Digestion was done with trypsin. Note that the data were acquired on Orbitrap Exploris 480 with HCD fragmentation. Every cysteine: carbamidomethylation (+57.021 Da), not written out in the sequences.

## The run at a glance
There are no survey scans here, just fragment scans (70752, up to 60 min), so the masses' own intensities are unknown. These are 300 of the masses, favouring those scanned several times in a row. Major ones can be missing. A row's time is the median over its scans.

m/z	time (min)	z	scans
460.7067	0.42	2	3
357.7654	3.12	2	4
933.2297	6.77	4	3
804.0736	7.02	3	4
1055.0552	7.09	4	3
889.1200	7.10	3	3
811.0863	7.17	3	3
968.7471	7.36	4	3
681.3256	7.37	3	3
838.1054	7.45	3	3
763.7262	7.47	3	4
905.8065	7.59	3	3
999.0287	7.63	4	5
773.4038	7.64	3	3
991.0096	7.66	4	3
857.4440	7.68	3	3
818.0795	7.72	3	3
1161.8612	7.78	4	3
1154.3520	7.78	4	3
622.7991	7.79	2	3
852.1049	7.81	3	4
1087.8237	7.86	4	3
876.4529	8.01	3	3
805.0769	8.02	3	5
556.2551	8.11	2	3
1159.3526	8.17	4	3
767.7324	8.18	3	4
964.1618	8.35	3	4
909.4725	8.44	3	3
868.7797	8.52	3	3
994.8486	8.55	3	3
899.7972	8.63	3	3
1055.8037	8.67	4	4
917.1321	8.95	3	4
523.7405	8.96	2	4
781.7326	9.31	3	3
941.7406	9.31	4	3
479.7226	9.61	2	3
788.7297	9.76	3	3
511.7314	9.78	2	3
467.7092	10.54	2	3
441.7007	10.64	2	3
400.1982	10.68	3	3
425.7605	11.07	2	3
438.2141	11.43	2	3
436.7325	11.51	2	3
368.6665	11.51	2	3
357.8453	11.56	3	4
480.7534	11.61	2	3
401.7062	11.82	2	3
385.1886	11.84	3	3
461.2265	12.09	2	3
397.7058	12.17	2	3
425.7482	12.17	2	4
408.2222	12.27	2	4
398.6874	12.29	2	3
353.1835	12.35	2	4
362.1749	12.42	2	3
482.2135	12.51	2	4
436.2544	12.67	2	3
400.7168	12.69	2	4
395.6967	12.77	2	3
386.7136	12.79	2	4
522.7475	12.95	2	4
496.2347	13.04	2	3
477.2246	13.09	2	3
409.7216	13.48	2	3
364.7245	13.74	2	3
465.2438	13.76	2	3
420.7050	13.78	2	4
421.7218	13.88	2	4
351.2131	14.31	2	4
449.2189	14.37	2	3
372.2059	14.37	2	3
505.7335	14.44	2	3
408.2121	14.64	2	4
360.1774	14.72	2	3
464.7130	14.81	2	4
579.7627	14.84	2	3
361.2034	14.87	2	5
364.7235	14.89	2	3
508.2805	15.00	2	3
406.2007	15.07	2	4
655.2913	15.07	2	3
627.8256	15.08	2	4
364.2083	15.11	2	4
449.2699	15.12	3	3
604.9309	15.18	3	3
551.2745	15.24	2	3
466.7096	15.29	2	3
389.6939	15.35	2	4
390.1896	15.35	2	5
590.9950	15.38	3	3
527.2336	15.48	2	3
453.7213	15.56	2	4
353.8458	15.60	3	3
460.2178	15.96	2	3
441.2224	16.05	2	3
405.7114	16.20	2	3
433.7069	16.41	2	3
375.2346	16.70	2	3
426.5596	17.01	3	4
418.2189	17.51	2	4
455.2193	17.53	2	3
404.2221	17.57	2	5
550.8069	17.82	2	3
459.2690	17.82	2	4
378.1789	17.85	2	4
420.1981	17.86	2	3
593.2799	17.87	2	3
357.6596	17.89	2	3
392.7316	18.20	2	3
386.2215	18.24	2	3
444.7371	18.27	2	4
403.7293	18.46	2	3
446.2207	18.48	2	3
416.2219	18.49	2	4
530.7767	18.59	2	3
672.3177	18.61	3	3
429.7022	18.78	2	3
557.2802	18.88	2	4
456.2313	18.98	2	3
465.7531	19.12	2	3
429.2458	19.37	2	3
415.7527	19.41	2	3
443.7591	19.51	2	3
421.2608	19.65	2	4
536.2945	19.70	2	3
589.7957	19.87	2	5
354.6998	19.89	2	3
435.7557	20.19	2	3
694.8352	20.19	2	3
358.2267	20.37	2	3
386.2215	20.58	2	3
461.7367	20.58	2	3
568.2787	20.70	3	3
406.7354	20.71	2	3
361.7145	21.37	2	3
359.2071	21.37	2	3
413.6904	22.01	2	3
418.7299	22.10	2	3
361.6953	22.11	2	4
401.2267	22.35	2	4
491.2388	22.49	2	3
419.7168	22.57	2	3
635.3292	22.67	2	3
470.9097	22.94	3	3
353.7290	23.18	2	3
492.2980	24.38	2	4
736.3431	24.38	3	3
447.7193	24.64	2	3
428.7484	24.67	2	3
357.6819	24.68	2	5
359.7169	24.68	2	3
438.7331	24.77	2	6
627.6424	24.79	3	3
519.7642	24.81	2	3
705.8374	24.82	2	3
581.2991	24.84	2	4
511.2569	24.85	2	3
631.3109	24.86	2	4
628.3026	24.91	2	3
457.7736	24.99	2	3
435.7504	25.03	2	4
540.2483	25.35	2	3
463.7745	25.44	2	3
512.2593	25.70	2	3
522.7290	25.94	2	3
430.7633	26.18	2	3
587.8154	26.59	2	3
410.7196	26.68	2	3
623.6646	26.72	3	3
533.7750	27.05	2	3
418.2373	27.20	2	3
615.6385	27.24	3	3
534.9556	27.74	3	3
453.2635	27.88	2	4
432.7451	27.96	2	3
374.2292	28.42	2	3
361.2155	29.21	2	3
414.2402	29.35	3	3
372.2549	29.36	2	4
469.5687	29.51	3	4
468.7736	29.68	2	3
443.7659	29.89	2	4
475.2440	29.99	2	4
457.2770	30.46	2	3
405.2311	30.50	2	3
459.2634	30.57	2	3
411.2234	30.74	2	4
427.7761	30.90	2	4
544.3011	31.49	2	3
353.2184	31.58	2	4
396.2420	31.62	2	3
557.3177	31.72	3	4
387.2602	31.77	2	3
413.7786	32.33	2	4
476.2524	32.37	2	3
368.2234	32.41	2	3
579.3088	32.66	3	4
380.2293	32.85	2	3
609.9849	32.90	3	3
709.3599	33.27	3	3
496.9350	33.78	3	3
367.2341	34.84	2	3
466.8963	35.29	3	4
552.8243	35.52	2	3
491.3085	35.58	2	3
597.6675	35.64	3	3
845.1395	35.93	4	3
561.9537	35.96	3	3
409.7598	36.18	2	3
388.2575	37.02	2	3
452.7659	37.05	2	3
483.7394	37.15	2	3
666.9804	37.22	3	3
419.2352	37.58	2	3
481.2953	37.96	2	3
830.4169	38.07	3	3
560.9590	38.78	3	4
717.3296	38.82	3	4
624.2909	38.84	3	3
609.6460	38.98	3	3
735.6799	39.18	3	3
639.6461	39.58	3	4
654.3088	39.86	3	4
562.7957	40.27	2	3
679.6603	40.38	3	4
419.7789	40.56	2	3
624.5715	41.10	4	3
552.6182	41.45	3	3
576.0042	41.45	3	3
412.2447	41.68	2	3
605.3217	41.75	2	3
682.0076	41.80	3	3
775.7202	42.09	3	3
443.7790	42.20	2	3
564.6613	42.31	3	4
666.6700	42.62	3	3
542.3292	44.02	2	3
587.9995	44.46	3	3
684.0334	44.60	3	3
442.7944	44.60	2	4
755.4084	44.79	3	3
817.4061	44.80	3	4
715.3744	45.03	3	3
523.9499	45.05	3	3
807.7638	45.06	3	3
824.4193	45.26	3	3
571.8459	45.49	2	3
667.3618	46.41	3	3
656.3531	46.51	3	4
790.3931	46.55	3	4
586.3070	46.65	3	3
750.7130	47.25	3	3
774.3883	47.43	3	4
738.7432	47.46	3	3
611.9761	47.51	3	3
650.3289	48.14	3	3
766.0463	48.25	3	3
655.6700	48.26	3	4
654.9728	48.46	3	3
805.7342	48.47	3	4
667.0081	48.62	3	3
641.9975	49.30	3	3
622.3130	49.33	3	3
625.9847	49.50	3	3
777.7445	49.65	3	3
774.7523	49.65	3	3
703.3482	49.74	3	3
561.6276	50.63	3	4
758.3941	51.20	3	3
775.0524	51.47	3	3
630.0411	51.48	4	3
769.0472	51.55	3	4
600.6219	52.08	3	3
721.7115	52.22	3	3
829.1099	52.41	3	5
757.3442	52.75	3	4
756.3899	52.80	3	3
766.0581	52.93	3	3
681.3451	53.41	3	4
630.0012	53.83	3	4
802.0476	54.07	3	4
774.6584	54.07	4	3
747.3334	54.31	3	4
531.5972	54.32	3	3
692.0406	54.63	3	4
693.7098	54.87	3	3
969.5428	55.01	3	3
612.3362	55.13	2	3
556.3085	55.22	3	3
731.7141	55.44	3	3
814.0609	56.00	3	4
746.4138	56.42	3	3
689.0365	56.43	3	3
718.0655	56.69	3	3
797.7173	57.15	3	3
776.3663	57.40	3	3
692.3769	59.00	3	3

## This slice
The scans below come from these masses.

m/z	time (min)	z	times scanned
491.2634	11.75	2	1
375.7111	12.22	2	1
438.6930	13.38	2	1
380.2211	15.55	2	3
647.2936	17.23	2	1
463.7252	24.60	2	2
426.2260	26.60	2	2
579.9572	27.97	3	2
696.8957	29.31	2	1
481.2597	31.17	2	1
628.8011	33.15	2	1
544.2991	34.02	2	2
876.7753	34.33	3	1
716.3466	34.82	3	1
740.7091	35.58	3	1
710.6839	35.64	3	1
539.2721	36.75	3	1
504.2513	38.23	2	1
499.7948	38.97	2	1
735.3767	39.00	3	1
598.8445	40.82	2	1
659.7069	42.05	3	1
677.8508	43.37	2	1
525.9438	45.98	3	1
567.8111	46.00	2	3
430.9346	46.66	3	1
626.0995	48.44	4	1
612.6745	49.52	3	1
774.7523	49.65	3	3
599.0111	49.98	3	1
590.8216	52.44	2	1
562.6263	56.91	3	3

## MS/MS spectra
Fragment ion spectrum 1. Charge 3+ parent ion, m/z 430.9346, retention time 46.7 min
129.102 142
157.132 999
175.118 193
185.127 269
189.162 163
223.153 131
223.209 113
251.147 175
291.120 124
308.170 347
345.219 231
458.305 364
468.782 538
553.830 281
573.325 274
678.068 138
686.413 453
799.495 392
Peptide matches:
#1 ALAVHLLDLGLR (near certain)
Identified fragments:
| m/z | ion |
|---|---|
| 157.132 | a2 |
| 175.118 | y1 |
| 185.127 | b2 |
| 223.153 | internal HL-CO |
| 251.147 | internal HL |
| 308.170 | internal AVH |
| 345.219 | y3 |
| 458.305 | y4 |
| 468.782 | y8 2+ |
| 553.830 | y10 2+ |
| 573.325 | y5 |
| 686.413 | y6 |
| 799.495 | y7 |

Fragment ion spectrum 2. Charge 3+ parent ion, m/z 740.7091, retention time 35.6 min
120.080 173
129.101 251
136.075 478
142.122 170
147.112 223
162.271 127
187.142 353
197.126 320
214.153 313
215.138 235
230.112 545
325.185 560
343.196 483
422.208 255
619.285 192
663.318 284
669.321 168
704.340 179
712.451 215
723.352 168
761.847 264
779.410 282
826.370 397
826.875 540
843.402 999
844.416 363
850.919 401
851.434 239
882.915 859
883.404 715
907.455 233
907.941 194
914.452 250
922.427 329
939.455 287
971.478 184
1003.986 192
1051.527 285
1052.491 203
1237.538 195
Peptide matches:
#1 LTQILEDAVGEHAPPM[Oxidation]VNNR (near certain)
Identified fragments:
| m/z | ion |
|---|---|
| 187.142 | a2 |
| 197.126 | b2-H2O |
| 215.138 | b2 |
| 230.112 | internal TQ |
| 325.185 | b3-H2O |
| 343.196 | b3 |
| 422.208 | y7 2+ |
| 619.285 | y11 2+ |
| 669.321 | y18 3+ |
| 704.340 | y13 2+ |
| 761.847 | y14 2+ |
| 779.410 | y7-CH4SO |
| 826.370 | y15 2+ |
| 826.875 | y15 2+ 13C |
| 843.402 | y7 |
| 850.919 | b16-H2O 2+ |
| 882.915 | y16 2+ |
| 907.455 | y17-CH4SO 2+ |
| 914.452 | y8 |
| 939.455 | y17 2+ |

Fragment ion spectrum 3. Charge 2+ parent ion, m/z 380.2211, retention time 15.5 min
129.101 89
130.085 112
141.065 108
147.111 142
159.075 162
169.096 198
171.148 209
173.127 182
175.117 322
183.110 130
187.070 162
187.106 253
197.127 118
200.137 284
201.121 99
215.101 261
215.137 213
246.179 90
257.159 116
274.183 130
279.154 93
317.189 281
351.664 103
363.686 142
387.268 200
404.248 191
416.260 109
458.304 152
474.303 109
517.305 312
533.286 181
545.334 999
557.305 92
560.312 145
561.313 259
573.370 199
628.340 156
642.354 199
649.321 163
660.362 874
Peptide matches:
#1 VDSAIVR (very likely)
Identified fragments:
| m/z | ion |
|---|---|
| 141.065 | internal SA-H2O |
| 159.075 | internal SA |
| 175.117 | y1 |
| 187.106 | a2 |
| 215.101 | b2 |
| 257.159 | y2-NH3 |
| 274.183 | y2 |
| 387.268 | y3 |
| 458.304 | y4 |
| 545.334 | y5 |
| 642.354 | y6-H2O |
| 660.362 | y6 |

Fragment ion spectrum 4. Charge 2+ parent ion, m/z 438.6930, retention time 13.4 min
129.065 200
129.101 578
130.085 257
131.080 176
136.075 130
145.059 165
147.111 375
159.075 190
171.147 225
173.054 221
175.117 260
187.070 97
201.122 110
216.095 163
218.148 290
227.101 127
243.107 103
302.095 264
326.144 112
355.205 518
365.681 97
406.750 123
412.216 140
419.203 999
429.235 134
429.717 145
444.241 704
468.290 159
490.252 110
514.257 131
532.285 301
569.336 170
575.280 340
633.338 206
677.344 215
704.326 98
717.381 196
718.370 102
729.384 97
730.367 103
Peptide matches:
#1 DGEMPEAK (near certain)
Identified fragments:
| m/z | ion |
|---|---|
| 129.101 | y1-H2O |
| 130.085 | y1-NH3 |
| 145.059 | a2 |
| 147.111 | y1 |
| 173.054 | b2 |
| 201.122 | y2-NH3 |
| 218.148 | y2 |
| 302.095 | b3 |
| 444.241 | y4 |
| 575.280 | y5 |
| 704.326 | y6 |

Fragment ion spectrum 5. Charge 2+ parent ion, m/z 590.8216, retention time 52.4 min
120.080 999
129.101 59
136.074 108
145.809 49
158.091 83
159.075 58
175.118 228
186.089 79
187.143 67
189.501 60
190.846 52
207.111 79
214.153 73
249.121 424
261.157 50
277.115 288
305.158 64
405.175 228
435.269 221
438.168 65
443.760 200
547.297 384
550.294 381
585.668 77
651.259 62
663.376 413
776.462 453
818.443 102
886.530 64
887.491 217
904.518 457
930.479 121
Peptide matches:
#1 FEQLIDIFR (near certain)
Identified fragments:
| m/z | ion |
|---|---|
| 120.080 | imm. F |
| 158.091 | y1-NH3 |
| 175.118 | y1 |
| 249.121 | a2 |
| 261.157 | internal IF |
| 277.115 | b2 |
| 305.158 | y2-NH3 |
| 405.175 | b3 |
| 435.269 | y3 |
| 443.760 | y7-H2O 2+ |
| 550.294 | y4 |
| 663.376 | y5 |
| 776.462 | y6 |
| 887.491 | y7-NH3 |
| 904.518 | y7 |

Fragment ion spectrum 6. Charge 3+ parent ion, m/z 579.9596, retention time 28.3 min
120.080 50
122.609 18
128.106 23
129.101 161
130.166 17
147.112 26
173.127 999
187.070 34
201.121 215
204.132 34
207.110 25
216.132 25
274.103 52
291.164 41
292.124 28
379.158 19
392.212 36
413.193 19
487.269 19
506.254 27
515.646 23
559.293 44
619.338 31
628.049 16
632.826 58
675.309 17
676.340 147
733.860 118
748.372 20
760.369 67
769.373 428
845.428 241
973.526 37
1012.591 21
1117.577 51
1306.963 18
Peptide matches:
#1 SIADSFGSKPELNTSGK (near certain)
Identified fragments:
| m/z | ion |
|---|---|
| 120.080 | imm. F |
| 129.101 | y1-H2O |
| 147.112 | y1 |
| 173.127 | a2 |
| 187.070 | internal AD |
| 201.121 | b2 |
| 204.132 | y2 |
| 216.132 | internal SK |
| 274.103 | internal ADS |
| 291.164 | y3 |
| 379.158 | internal SFGS |
| 392.212 | y4 |
| 487.269 | y9 2+ |
| 506.254 | y5 |
| 559.293 | y11 2+ |
| 619.338 | y6 |
| 632.826 | y12 2+ |
| 676.340 | y13 2+ |
| 733.860 | y14 2+ |
| 748.372 | y7 |
| 760.369 | y15-H2O 2+ |
| 769.373 | y15 2+ |
| 845.428 | y8 |
| 973.526 | y9 |
| 1117.577 | y11 |

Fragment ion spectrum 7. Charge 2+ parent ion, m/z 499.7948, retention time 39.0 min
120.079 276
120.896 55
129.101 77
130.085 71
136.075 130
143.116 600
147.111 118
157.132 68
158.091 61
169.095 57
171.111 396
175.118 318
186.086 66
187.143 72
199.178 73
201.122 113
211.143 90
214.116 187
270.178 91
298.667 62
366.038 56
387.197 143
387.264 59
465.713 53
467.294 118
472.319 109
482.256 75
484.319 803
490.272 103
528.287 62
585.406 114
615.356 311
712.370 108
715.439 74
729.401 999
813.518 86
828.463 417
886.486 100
Peptide matches:
#1 GLVNMPLVR (near certain)
Identified fragments:
| m/z | ion |
|---|---|
| 143.116 | a2 |
| 158.091 | y1-NH3 |
| 171.111 | b2 |
| 175.118 | y1 |
| 211.143 | internal PL |
| 214.116 | internal VN |
| 270.178 | b3 |
| 387.264 | y3 |
| 467.294 | y4-NH3 |
| 484.319 | y4 |
| 615.356 | y5 |
| 712.370 | y6-NH3 |
| 729.401 | y6 |
| 828.463 | y7 |

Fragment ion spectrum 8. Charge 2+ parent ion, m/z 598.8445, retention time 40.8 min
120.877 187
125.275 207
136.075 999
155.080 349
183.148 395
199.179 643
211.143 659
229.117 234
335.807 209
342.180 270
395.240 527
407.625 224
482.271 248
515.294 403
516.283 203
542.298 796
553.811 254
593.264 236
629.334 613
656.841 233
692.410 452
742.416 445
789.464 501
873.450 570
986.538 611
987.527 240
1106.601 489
Peptide matches:
#1 LPLMINPVSGR (near certain)
Identified fragments:
| m/z | ion |
|---|---|
| 183.148 | a2 |
| 211.143 | b2 |
| 342.180 | internal PLM |
| 515.294 | y5 |
| 542.298 | y10 2+ |
| 629.334 | y6 |
| 742.416 | y7 |
| 873.450 | y8 |
| 986.538 | y9 |

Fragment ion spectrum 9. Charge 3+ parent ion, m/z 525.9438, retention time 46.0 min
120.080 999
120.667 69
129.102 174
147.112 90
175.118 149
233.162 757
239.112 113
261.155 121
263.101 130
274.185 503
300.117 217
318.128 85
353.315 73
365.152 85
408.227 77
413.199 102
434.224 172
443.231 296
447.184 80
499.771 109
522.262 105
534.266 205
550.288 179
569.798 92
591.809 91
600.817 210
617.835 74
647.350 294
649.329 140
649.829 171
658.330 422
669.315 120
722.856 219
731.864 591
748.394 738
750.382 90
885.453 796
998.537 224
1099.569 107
Peptide matches:
#1 IFDTTLHTLMEVR (near certain)
Identified fragments:
| m/z | ion |
|---|---|
| 120.080 | imm. F |
| 175.118 | y1 |
| 233.162 | a2 |
| 239.112 | internal HT |
| 261.155 | b2 |
| 263.101 | internal FD |
| 274.185 | y2 |
| 300.117 | internal DTT-H2O |
| 318.128 | internal DTT |
| 434.224 | y7-H2O 2+ |
| 443.231 | y7 2+ |
| 499.771 | y8 2+ |
| 534.266 | y4 |
| 591.809 | y10-H2O 2+ |
| 600.817 | y10 2+ |
| 647.350 | y5 |
| 649.329 | y11-H2O 2+ |
| 649.829 | y11-H2O 2+ 13C |
| 658.330 | y11 2+ |
| 722.856 | y12-H2O 2+ |
| 731.864 | y12 2+ |
| 748.394 | y6 |
| 885.453 | y7 |
| 998.537 | y8 |

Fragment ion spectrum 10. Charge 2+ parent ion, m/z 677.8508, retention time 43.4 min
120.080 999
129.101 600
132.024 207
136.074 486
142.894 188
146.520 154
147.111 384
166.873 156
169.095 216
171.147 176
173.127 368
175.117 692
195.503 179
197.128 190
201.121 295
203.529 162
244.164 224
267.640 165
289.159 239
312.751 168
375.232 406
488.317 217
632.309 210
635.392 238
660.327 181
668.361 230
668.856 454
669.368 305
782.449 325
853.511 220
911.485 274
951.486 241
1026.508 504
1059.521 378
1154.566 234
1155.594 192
Peptide matches:
#1 VTQDEFFLTVR (near certain)
Identified fragments:
| m/z | ion |
|---|---|
| 120.080 | imm. F |
| 173.127 | a2 |
| 175.117 | y1 |
| 201.121 | b2 |
| 375.232 | y3 |
| 488.317 | y4 |
| 635.392 | y5 |
| 668.856 | precursor-H2O 2+ |
| 782.449 | y6 |
| 911.485 | y7 |
| 1026.508 | y8 |
| 1154.566 | y9 |

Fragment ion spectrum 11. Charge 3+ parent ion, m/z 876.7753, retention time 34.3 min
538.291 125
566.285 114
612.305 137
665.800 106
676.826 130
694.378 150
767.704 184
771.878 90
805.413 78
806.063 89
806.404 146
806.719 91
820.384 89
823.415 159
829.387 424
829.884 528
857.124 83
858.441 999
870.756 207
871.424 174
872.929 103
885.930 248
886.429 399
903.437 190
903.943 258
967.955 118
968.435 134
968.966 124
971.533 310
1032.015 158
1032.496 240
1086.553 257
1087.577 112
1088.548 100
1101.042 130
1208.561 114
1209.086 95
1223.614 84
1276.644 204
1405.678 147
Peptide matches:
#1 VLDTHKEPQLDEHDLPSMSAPVR[Methyl] (long shot)
Identified fragments:
| m/z | ion |
|---|---|
| 538.291 | a5 |
| 566.285 | b5 |
| 612.305 | y11 2+ |
| 676.826 | y12 2+ |
| 694.378 | b6 |
| 767.704 | y20 3+ |
| 771.878 | b13 2+ |
| 805.413 | b7-H2O |
| 806.404 | b7-NH3 |
| 820.384 | b14-H2O 2+ |
| 823.415 | b7 |
| 829.387 | b14 2+ |
| 829.884 | b14 2+ 13C |
| 858.441 | y8 |
| 870.756 | precursor-H2O 3+ |
| 885.930 | b15 2+ |
| 886.429 | b15 2+ 13C |
| 903.437 | y16 2+ |
| 903.943 | y16 2+ 13C |
| 967.955 | y17 2+ |
| 968.966 | b17-H2O 2+ |
| 971.533 | y9 |
| 1032.015 | y18 2+ |
| 1086.553 | y10 |
| 1208.561 | y21 2+ |
| 1223.614 | y11 |
| 1276.644 | b11 |
| 1405.678 | b12 |

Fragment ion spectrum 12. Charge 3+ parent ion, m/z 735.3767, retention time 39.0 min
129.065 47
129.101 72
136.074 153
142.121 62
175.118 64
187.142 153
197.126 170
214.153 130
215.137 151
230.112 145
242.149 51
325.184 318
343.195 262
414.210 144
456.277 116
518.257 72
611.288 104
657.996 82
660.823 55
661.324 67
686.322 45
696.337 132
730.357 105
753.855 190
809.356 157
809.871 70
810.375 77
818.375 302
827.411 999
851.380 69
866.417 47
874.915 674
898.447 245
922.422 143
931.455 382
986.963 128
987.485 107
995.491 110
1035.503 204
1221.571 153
Compared with scan 2, this peptide measures about 16.00 Da lighter. Shared peaks include that scan's b2 and b3. Shifted by that mass, divided by the ion's charge: that scan's y7 to 827.411, y7 2+ to 414.210, y8 to 898.447, y11 2+ to 611.288, y13 2+ to 696.337.
Peptide matches:
#1 LTQILEDAVGEHAPPMVNNR (near certain)
Identified fragments:
| m/z | ion |
|---|---|
| 175.118 | y1 |
| 187.142 | a2 |
| 197.126 | b2-H2O |
| 214.153 | internal QI-CO |
| 215.137 | b2 |
| 230.112 | internal TQ |
| 242.149 | internal QI |
| 325.184 | b3-H2O |
| 343.195 | b3 |
| 414.210 | y7 2+ |
| 456.277 | b4 |
| 518.257 | y9 2+ |
| 611.288 | y11 2+ |
| 660.823 | y12 2+ |
| 661.324 | y12 2+ 13C |
| 696.337 | y13 2+ |
| 730.357 | y6 |
| 753.855 | y14 2+ |
| 809.871 | y15-NH3 2+ |
| 810.375 | y7-NH3 |
| 818.375 | y15 2+ |
| 827.411 | y7 |
| 874.915 | y16 2+ |
| 898.447 | y8 |
| 931.455 | y17 2+ |
| 986.963 | y18-NH3 2+ |
| 995.491 | y18 2+ |
| 1035.503 | y9 |
| 1221.571 | y11 |

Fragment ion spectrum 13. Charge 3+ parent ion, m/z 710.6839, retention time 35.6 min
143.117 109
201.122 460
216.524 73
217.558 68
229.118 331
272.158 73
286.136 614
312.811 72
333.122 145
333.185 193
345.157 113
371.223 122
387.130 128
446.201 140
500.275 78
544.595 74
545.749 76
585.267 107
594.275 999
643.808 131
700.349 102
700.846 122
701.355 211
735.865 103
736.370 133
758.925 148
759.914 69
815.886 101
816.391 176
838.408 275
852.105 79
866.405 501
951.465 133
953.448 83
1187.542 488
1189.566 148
Peptide matches:
#1 DLGITCALVPHDHPGVDTGR (near certain)
Identified fragments:
| m/z | ion |
|---|---|
| 201.122 | a2 |
| 229.118 | b2 |
| 272.158 | internal GIT |
| 286.136 | b3 |
| 333.122 | internal TCA |
| 333.185 | y3 |
| 345.157 | internal CAL |
| 446.201 | internal ITCA |
| 500.275 | b5 |
| 545.749 | y10 2+ |
| 585.267 | y11-H2O 2+ |
| 594.275 | y11 2+ |
| 643.808 | y12 2+ |
| 700.349 | y13 2+ |
| 700.846 | y13 2+ 13C |
| 701.355 | y7 |
| 735.865 | y14 2+ |
| 736.370 | y14 2+ 13C |
| 815.886 | y15 2+ |
| 816.391 | y15 2+ 13C |
| 838.408 | y8 |
| 866.405 | y16 2+ |
| 951.465 | y18 2+ |
| 953.448 | y9 |
| 1187.542 | y11 |

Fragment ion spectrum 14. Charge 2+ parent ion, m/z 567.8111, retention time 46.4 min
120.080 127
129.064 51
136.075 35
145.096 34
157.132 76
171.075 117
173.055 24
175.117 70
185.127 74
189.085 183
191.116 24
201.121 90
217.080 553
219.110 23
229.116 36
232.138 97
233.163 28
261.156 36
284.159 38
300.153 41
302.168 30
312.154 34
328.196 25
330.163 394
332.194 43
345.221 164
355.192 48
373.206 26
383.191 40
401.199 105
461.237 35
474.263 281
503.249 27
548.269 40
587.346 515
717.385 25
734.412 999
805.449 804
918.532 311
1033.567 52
Peptide matches:
#1 TDLAFLEIGR (near certain)
Identified fragments:
| m/z | ion |
|---|---|
| 120.080 | imm. F |
| 157.132 | internal LA-CO |
| 175.117 | y1 |
| 185.127 | internal LA |
| 189.085 | a2 |
| 191.116 | internal AF-CO |
| 201.121 | internal DL-CO |
| 217.080 | b2 |
| 219.110 | internal AF |
| 229.116 | internal DL |
| 232.138 | y2 |
| 233.163 | internal FL-CO |
| 261.156 | internal FL |
| 300.153 | internal DLA |
| 302.168 | a3 |
| 312.154 | b3-H2O |
| 328.196 | y3-NH3 |
| 330.163 | b3 |
| 332.194 | internal LAF |
| 345.221 | y3 |
| 373.206 | a4 |
| 383.191 | b4-H2O |
| 401.199 | b4 |
| 461.237 | internal AFLE |
| 474.263 | y4 |
| 548.269 | b5 |
| 587.346 | y5 |
| 717.385 | y6-NH3 |
| 734.412 | y6 |
| 805.449 | y7 |
| 918.532 | y8 |
| 1033.567 | y9 |

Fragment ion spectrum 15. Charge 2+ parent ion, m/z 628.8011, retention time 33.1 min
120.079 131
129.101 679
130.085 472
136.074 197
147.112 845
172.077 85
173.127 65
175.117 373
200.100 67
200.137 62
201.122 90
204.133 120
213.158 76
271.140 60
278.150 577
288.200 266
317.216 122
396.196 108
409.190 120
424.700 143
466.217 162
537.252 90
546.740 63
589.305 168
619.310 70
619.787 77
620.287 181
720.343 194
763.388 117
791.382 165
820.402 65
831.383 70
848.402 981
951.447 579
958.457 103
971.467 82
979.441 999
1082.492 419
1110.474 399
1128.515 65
Peptide matches:
#1 REVGFMAGMMK (near certain)
Identified fragments:
| m/z | ion |
|---|---|
| 120.079 | imm. F |
| 129.101 | y1-H2O |
| 130.085 | y1-NH3 |
| 147.112 | y1 |
| 278.150 | y2 |
| 396.196 | b7 2+ |
| 409.190 | y3 |
| 424.700 | b8 2+ |
| 466.217 | y4 |
| 537.252 | y5 |
| 546.740 | b10-H2O 2+ |
| 589.305 | b5 |
| 619.787 | precursor-H2O 2+ |
| 620.287 | precursor-NH3 2+ |
| 720.343 | b6 |
| 763.388 | a7 |
| 791.382 | b7 |
| 820.402 | a8 |
| 831.383 | b8-NH3 |
| 848.402 | b8 |
| 951.447 | a9 |
| 979.441 | b9 |
| 1082.492 | y10-H2O |
| 1110.474 | b10 |

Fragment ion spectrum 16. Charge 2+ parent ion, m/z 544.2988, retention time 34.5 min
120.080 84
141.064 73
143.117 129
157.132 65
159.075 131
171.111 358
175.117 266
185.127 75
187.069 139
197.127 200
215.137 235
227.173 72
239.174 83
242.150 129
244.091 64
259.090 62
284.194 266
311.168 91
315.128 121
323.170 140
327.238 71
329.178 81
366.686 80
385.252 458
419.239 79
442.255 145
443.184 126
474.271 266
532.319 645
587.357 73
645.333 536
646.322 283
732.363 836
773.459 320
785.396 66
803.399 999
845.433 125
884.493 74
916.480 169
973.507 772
Peptide matches:
#1 ADQQIFPIR (very likely)
Identified fragments:
| m/z | ion |
|---|---|
| 120.080 | imm. F |
| 159.075 | a2 |
| 175.117 | y1 |
| 187.069 | b2 |
| 315.128 | b3 |
| 385.252 | y3 |
| 443.184 | b4 |
| 532.319 | y4 |
| 773.459 | y6 |
| 884.493 | y7-NH3 |
Probable co-eluting peptide: IGLASPEMIR (2+), giving b2 171.111, b3 284.194, y3 419.239, y5 645.333, y6 732.363, y7 803.399, y8 916.480, y9 973.507

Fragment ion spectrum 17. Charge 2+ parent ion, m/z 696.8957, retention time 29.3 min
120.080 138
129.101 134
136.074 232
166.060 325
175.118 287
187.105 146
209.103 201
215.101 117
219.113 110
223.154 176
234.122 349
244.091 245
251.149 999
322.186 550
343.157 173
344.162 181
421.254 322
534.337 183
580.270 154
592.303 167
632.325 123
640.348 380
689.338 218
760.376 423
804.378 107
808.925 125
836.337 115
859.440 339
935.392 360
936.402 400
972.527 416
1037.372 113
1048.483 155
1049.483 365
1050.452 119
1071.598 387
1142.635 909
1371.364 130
Peptide matches:
#1 IHAVLVAGGVEAEK (near certain)
Identified fragments:
| m/z | ion |
|---|---|
| 129.101 | y1-H2O |
| 209.103 | internal HA |
| 223.154 | a2 |
| 251.149 | b2 |
| 322.186 | b3 |
| 343.157 | internal GGVE |
| 421.254 | b4 |
| 534.337 | b5 |
| 632.325 | y6 |
| 640.348 | y13 2+ |
| 689.338 | y7 |
| 760.376 | y8 |
| 859.440 | y9 |
| 972.527 | y10 |
| 1071.598 | y11 |
| 1142.635 | y12 |

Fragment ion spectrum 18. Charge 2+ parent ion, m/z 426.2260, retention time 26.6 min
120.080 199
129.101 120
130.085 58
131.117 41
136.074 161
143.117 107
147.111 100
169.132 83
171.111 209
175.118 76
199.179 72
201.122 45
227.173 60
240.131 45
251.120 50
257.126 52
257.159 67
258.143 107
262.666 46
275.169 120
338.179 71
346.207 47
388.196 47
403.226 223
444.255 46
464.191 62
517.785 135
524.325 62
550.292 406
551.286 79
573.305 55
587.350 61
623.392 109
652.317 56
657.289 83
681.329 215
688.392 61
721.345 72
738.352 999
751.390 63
Peptide matches:
#1 IGMFGAQK (near certain)
Identified fragments:
| m/z | ion |
|---|---|
| 120.080 | imm. F |
| 129.101 | y1-H2O |
| 130.085 | y1-NH3 |
| 143.117 | a2 |
| 147.111 | y1 |
| 171.111 | b2 |
| 257.159 | y2-H2O |
| 258.143 | y2-NH3 |
| 275.169 | y2 |
| 346.207 | y3 |
| 403.226 | y4 |
| 550.292 | y5 |
| 681.329 | y6 |
| 738.352 | y7 |

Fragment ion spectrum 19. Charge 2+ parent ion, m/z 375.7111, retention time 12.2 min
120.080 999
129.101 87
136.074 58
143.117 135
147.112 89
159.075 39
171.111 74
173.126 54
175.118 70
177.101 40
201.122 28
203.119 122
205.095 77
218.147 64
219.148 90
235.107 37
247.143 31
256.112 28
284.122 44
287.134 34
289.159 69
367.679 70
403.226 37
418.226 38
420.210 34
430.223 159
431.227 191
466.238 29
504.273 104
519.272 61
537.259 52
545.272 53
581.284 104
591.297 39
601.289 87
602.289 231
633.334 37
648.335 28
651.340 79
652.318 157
Peptide matches:
#1 VFTGQAK (very likely)
Identified fragments:
| m/z | ion |
|---|---|
| 120.080 | imm. F |
| 129.101 | y1-H2O |
| 147.112 | y1 |
| 159.075 | internal TG |
| 201.122 | y2-NH3 |
| 218.147 | y2 |
| 219.148 | a2 |
| 247.143 | b2 |
| 287.134 | internal TGQ |
| 403.226 | y4 |
| 504.273 | y5 |
| 633.334 | y6-H2O |
| 651.340 | y6 |

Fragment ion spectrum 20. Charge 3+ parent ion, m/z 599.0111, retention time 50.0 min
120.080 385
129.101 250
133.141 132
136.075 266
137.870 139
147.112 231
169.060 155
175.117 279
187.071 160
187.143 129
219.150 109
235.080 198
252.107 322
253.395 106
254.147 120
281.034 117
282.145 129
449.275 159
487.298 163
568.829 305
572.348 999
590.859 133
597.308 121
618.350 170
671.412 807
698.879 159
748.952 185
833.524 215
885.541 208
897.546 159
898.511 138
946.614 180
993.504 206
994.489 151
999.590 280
Peptide matches:
#1 EGLLFVHNTLVGLNLR (very likely)
Identified fragments:
| m/z | ion |
|---|---|
| 120.080 | imm. F |
| 169.060 | b2-H2O |
| 175.117 | y1 |
| 187.071 | b2 |
| 252.107 | internal HN |
| 282.145 | b3-H2O |
| 568.829 | y10 2+ |
| 572.348 | y5 |
| 618.350 | y11 2+ |
| 671.412 | y6 |
| 885.541 | y8 |
| 993.504 | b9-H2O |
| 994.489 | b9-NH3 |
| 999.590 | y9 |

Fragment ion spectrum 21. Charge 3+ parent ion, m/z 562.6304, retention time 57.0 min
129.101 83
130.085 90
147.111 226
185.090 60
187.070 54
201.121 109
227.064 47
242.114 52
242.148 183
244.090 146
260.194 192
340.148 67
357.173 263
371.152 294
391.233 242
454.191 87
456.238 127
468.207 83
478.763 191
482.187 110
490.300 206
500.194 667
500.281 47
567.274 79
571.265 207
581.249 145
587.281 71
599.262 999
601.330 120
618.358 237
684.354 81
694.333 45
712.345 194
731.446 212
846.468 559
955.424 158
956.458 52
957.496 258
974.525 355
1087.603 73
Peptide matches:
#1 PSGEEVLQDIQVMLK (near certain)
Identified fragments:
| m/z | ion |
|---|---|
| 129.101 | y1-H2O |
| 130.085 | y1-NH3 |
| 147.111 | y1 |
| 185.090 | b2 |
| 187.070 | internal GE |
| 242.114 | b3 |
| 242.148 | internal LQ |
| 244.090 | internal QD |
| 260.194 | y2 |
| 357.173 | internal LQD |
| 371.152 | b4 |
| 391.233 | y3 |
| 456.238 | internal VLQD |
| 478.763 | y8-H2O 2+ |
| 482.187 | b5-H2O |
| 490.300 | y4 |
| 500.194 | b5 |
| 571.265 | a6 |
| 581.249 | b6-H2O |
| 599.262 | b6 |
| 601.330 | y5-NH3 |
| 618.358 | y5 |
| 684.354 | a7 |
| 694.333 | b7-H2O |
| 712.345 | b7 |
| 731.446 | y6 |
| 846.468 | y7 |
| 955.424 | b9 |
| 957.496 | y8-NH3 |
| 974.525 | y8 |
| 1087.603 | y9 |

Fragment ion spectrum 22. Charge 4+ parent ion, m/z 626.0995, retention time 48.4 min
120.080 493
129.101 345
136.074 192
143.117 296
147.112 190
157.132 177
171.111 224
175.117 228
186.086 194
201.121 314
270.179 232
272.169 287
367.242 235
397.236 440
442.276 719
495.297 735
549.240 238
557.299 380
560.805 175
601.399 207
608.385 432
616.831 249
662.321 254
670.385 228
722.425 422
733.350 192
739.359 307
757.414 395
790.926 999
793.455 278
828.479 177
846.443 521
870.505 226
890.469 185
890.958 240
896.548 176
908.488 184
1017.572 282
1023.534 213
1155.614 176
Peptide matches:
#1 RPLQLNAQGQLQHFLSLDGLPR (near certain)
Identified fragments:
| m/z | ion |
|---|---|
| 120.080 | imm. F |
| 143.117 | internal GL-CO |
| 171.111 | internal GL |
| 175.117 | y1 |
| 186.086 | internal NA |
| 201.121 | internal LS |
| 272.169 | y2 |
| 367.242 | b3 |
| 397.236 | b7 2+ |
| 442.276 | y4 |
| 495.297 | b4 |
| 557.299 | y5 |
| 608.385 | b5 |
| 670.385 | y6 |
| 722.425 | b6 |
| 757.414 | y7 |
| 790.926 | y14 2+ |
| 793.455 | b7 |
| 846.443 | y15-NH3 2+ |
| 870.505 | y8 |
| 890.469 | y16 2+ |
| 1017.572 | y9 |
| 1155.614 | b21-NH3 2+ |

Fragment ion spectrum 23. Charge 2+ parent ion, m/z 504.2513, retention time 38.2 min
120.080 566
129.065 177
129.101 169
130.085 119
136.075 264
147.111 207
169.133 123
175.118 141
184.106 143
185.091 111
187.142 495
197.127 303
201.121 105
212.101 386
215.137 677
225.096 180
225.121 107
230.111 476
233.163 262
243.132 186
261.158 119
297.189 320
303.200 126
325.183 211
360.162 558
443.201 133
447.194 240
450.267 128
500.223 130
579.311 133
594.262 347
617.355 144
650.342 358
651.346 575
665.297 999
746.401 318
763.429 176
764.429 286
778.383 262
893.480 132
Peptide matches:
#1 GATLAFSHGF (near certain)
Identified fragments:
| m/z | ion |
|---|---|
| 120.080 | imm. F |
| 129.065 | b2 |
| 212.101 | b3-H2O |
| 230.111 | b3 |
| 325.183 | b4-H2O |
| 360.162 | y3 |
| 443.201 | internal AFSH |
| 447.194 | y4 |
| 594.262 | y5 |
| 665.297 | y6 |
| 778.383 | y7 |

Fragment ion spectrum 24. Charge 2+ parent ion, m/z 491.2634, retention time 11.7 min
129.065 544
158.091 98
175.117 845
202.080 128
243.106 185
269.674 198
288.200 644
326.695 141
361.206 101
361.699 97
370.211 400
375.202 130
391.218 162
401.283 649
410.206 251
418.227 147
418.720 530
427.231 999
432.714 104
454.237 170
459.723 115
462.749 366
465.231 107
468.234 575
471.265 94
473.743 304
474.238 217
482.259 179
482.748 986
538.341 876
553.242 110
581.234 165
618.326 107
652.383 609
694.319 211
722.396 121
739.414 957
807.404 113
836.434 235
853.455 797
Peptide matches:
#1 GANSNHIIR (near certain)
Identified fragments:
| m/z | ion |
|---|---|
| 129.065 | b2 |
| 158.091 | y1-NH3 |
| 175.117 | y1 |
| 202.080 | internal NS |
| 243.106 | b3 |
| 269.674 | y4 2+ |
| 288.200 | y2 |
| 326.695 | y5 2+ |
| 361.206 | y6-H2O 2+ |
| 361.699 | y6-NH3 2+ |
| 370.211 | y6 2+ |
| 401.283 | y3 |
| 418.227 | y7-H2O 2+ |
| 418.720 | y7-NH3 2+ |
| 427.231 | y7 2+ |
| 454.237 | y8-NH3 2+ |
| 462.749 | y8 2+ |
| 482.259 | precursor-H2O 2+ |
| 482.748 | precursor-NH3 2+ |
| 538.341 | y4 |
| 553.242 | a6 |
| 581.234 | b6 |
| 652.383 | y5 |
| 694.319 | b7 |
| 739.414 | y6 |
| 807.404 | b8 |
| 836.434 | y7-NH3 |
| 853.455 | y7 |

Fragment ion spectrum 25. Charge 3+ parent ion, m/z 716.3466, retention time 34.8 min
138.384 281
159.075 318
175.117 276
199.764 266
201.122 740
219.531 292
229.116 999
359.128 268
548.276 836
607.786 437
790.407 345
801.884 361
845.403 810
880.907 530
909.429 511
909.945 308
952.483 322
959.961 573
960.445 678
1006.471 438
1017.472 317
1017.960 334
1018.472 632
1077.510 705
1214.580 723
Peptide matches:
#1 IDTGASTSSLHATDIEPFER (near certain)
Identified fragments:
| m/z | ion |
|---|---|
| 159.075 | internal TG |
| 175.117 | y1 |
| 201.122 | a2 |
| 229.116 | b2 |
| 548.276 | y4 |
| 607.786 | y10 2+ |
| 790.407 | y6 |
| 801.884 | y14 2+ |
| 845.403 | y15 2+ |
| 880.907 | y16 2+ |
| 909.429 | y17 2+ |
| 959.961 | y18 2+ |
| 1006.471 | y8 |
| 1017.472 | y19 2+ |
| 1077.510 | y9 |
| 1214.580 | y10 |

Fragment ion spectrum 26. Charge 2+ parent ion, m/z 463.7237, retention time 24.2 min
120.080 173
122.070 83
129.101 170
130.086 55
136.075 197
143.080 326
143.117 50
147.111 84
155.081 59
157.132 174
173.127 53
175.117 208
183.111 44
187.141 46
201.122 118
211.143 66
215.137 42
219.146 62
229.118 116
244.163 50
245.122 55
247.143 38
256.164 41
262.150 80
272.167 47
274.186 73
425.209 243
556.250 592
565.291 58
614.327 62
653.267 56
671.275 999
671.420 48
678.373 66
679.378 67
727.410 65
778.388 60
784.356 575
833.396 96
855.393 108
Peptide matches:
#1 AALDMYSR (near certain)
Identified fragments:
| m/z | ion |
|---|---|
| 136.075 | imm. Y |
| 143.080 | b2 |
| 175.117 | y1 |
| 201.122 | internal LD-CO |
| 229.118 | internal LD |
| 245.122 | y2-NH3 |
| 256.164 | b3 |
| 262.150 | y2 |
| 425.209 | y3 |
| 556.250 | y4 |
| 653.267 | y5-H2O |
| 671.275 | y5 |
| 784.356 | y6 |
| 855.393 | y7 |

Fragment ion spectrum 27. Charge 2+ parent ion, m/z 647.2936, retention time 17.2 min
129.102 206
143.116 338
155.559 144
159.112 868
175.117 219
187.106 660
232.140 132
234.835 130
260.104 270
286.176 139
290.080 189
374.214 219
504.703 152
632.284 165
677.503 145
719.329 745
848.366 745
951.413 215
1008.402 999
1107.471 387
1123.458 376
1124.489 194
Peptide matches:
#1 SVVCESEEAAGR (near certain)
Identified fragments:
| m/z | ion |
|---|---|
| 159.112 | a2 |
| 175.117 | y1 |
| 187.106 | b2 |
| 232.140 | y2 |
| 260.104 | internal VC |
| 286.176 | b3 |
| 290.080 | internal CE |
| 374.214 | y4 |
| 504.703 | y9 2+ |
| 719.329 | y7 |
| 848.366 | y8 |
| 1008.402 | y9 |
| 1107.471 | y10 |

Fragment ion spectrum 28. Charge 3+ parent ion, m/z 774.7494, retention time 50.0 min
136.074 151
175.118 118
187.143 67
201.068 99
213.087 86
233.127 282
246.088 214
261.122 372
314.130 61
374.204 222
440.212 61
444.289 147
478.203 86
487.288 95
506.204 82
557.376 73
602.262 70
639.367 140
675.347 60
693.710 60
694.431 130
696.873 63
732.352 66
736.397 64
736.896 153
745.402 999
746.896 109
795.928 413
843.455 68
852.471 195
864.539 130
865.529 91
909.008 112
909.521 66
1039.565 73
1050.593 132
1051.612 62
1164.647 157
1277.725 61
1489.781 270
Peptide matches:
#1 MNPYILTPDLNGEGLHIGIVR (near certain)
Identified fragments:
| m/z | ion |
|---|---|
| 136.074 | imm. Y |
| 175.118 | y1 |
| 213.087 | internal PD |
| 233.127 | internal PY-CO |
| 246.088 | b2 |
| 261.122 | internal PY |
| 314.130 | internal TPD |
| 374.204 | internal PYI |
| 440.212 | internal PDLN |
| 444.289 | y4 |
| 487.288 | internal PYIL |
| 506.204 | b4 |
| 557.376 | y5 |
| 602.262 | b5-NH3 |
| 639.367 | y12 2+ |
| 694.431 | y6 |
| 696.873 | y13 2+ |
| 736.397 | y14-H2O 2+ |
| 736.896 | y14-NH3 2+ |
| 745.402 | y14 2+ |
| 795.928 | y15 2+ |
| 843.455 | y16-H2O 2+ |
| 852.471 | y16 2+ |
| 864.539 | y8 |
| 909.008 | y17 2+ |
| 1050.593 | y10 |
| 1164.647 | y11 |
| 1277.725 | y12 |
| 1489.781 | y14 |

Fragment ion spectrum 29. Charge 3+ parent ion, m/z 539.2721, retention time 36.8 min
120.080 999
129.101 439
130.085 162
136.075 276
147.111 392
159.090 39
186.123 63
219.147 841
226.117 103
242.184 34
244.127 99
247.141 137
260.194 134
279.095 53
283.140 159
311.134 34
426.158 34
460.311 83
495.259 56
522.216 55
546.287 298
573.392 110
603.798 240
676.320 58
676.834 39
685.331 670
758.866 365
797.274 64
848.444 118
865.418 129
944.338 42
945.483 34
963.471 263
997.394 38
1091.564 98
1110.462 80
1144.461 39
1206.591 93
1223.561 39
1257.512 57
Peptide matches: not identified

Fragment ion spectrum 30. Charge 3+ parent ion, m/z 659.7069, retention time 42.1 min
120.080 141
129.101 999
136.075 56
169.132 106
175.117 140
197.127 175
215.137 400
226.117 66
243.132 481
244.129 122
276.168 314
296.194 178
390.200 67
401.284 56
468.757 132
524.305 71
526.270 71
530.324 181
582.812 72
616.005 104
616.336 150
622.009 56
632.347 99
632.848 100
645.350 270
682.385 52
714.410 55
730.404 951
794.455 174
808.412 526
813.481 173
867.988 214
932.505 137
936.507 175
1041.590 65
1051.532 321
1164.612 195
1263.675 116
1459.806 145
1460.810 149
Peptide matches:
#1 IEFKPVVIDKYDE[Methyl]IVR (likely)
Identified fragments:
| m/z | ion |
|---|---|
| 120.080 | imm. F |
| 136.075 | imm. Y |
| 169.132 | internal PV-CO |
| 175.117 | y1 |
| 197.127 | internal PV |
| 215.137 | a2 |
| 243.132 | b2 |
| 244.129 | internal DK |
| 276.168 | internal FK |
| 296.194 | internal PVV |
| 390.200 | b3 |
| 468.757 | y7 2+ |
| 524.305 | internal PVVID |
| 526.270 | y8 2+ |
| 530.324 | y4 |
| 582.812 | y9 2+ |
| 622.009 | y15 3+ |
| 632.347 | y10 2+ |
| 632.848 | y10 2+ 13C |
| 645.350 | y5 |
| 714.410 | b6 |
| 730.404 | y12 2+ |
| 794.455 | y13 2+ |
| 808.412 | y6 |
| 813.481 | b7 |
| 867.988 | y14 2+ |
| 932.505 | y15 2+ |
| 936.507 | y7 |
| 1041.590 | b9 |
| 1051.532 | y8 |
| 1164.612 | y9 |
| 1263.675 | y10 |
| 1459.806 | y12 |
| 1460.810 | y12 13C |

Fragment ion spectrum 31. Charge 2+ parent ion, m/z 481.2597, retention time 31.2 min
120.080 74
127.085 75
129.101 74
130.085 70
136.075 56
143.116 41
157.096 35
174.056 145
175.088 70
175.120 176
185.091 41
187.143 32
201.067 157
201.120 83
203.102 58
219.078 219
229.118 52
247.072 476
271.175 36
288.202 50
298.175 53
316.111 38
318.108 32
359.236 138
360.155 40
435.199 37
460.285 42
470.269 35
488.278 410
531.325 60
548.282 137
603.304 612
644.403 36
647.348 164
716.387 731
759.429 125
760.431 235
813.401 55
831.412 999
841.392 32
Peptide matches:
#1 AMDLALTAR (very likely)
Identified fragments:
| m/z | ion |
|---|---|
| 175.088 | a2 |
| 175.120 | y1 |
| 318.108 | b3 |
| 460.285 | y4 |
| 531.325 | y5 |
| 644.403 | y6 |
| 759.429 | y7 |

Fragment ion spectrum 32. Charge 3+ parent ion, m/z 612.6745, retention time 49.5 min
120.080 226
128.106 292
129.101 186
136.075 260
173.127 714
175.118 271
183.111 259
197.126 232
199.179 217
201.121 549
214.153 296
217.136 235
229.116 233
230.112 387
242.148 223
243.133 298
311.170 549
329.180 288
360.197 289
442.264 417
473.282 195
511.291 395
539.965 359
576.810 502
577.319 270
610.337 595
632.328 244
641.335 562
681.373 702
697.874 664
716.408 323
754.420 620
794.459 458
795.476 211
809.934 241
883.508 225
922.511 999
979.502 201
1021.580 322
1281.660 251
Peptide matches:
#1 VTQLLEMVQLAHLANR (near certain)
Identified fragments:
| m/z | ion |
|---|---|
| 173.127 | a2 |
| 175.118 | y1 |
| 183.111 | b2-H2O |
| 201.121 | b2 |
| 214.153 | internal QL-CO |
| 230.112 | internal TQ |
| 242.148 | internal QL |
| 243.133 | internal LE |
| 311.170 | b3-H2O |
| 329.180 | b3 |
| 360.197 | y3 |
| 442.264 | b4 |
| 473.282 | y4 |
| 511.291 | y9 2+ |
| 576.810 | y10 2+ |
| 610.337 | y5 |
| 632.328 | y11-H2O 2+ |
| 641.335 | y11 2+ |
| 681.373 | y6 |
| 697.874 | y12 2+ |
| 754.420 | y13 2+ |
| 794.459 | y7 |
| 809.934 | y14-NH3 2+ |
| 922.511 | y8 |
| 1021.580 | y9 |
| 1281.660 | y11 |

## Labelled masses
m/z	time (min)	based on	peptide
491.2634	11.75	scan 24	GANSNHIIR
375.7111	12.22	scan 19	VFTGQAK
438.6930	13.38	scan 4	DGEMPEAK
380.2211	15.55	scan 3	VDSAIVR
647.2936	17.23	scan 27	SVVCESEEAAGR
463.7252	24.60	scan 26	AALDMYSR
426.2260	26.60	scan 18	IGMFGAQK
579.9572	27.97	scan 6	SIADSFGSKPELNTSGK
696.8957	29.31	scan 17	IHAVLVAGGVEAEK
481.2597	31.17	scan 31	AMDLALTAR
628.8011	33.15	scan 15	REVGFMAGMMK
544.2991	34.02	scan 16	ADQQIFPIR
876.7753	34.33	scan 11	VLDTHKEPQLDEHDLPSMSAPVR[Methyl] (only a guess)
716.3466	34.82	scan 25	IDTGASTSSLHATDIEPFER
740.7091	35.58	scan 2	LTQILEDAVGEHAPPM[Oxidation]VNNR
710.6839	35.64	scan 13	DLGITCALVPHDHPGVDTGR
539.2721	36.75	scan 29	not assigned
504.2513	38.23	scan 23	GATLAFSHGF
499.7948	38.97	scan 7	GLVNMPLVR
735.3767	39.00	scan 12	LTQILEDAVGEHAPPMVNNR
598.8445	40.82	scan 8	LPLMINPVSGR
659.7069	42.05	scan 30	IEFKPVVIDKYDE[Methyl]IVR (uncertain)
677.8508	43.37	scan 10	VTQDEFFLTVR
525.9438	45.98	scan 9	IFDTTLHTLMEVR
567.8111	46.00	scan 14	TDLAFLEIGR
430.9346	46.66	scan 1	ALAVHLLDLGLR
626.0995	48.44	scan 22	RPLQLNAQGQLQHFLSLDGLPR
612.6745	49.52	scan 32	VTQLLEMVQLAHLANR
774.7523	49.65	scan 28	MNPYILTPDLNGEGLHIGIVR
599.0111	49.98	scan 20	EGLLFVHNTLVGLNLR
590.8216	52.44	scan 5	FEQLIDIFR
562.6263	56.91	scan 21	PSGEEVLQDIQVMLK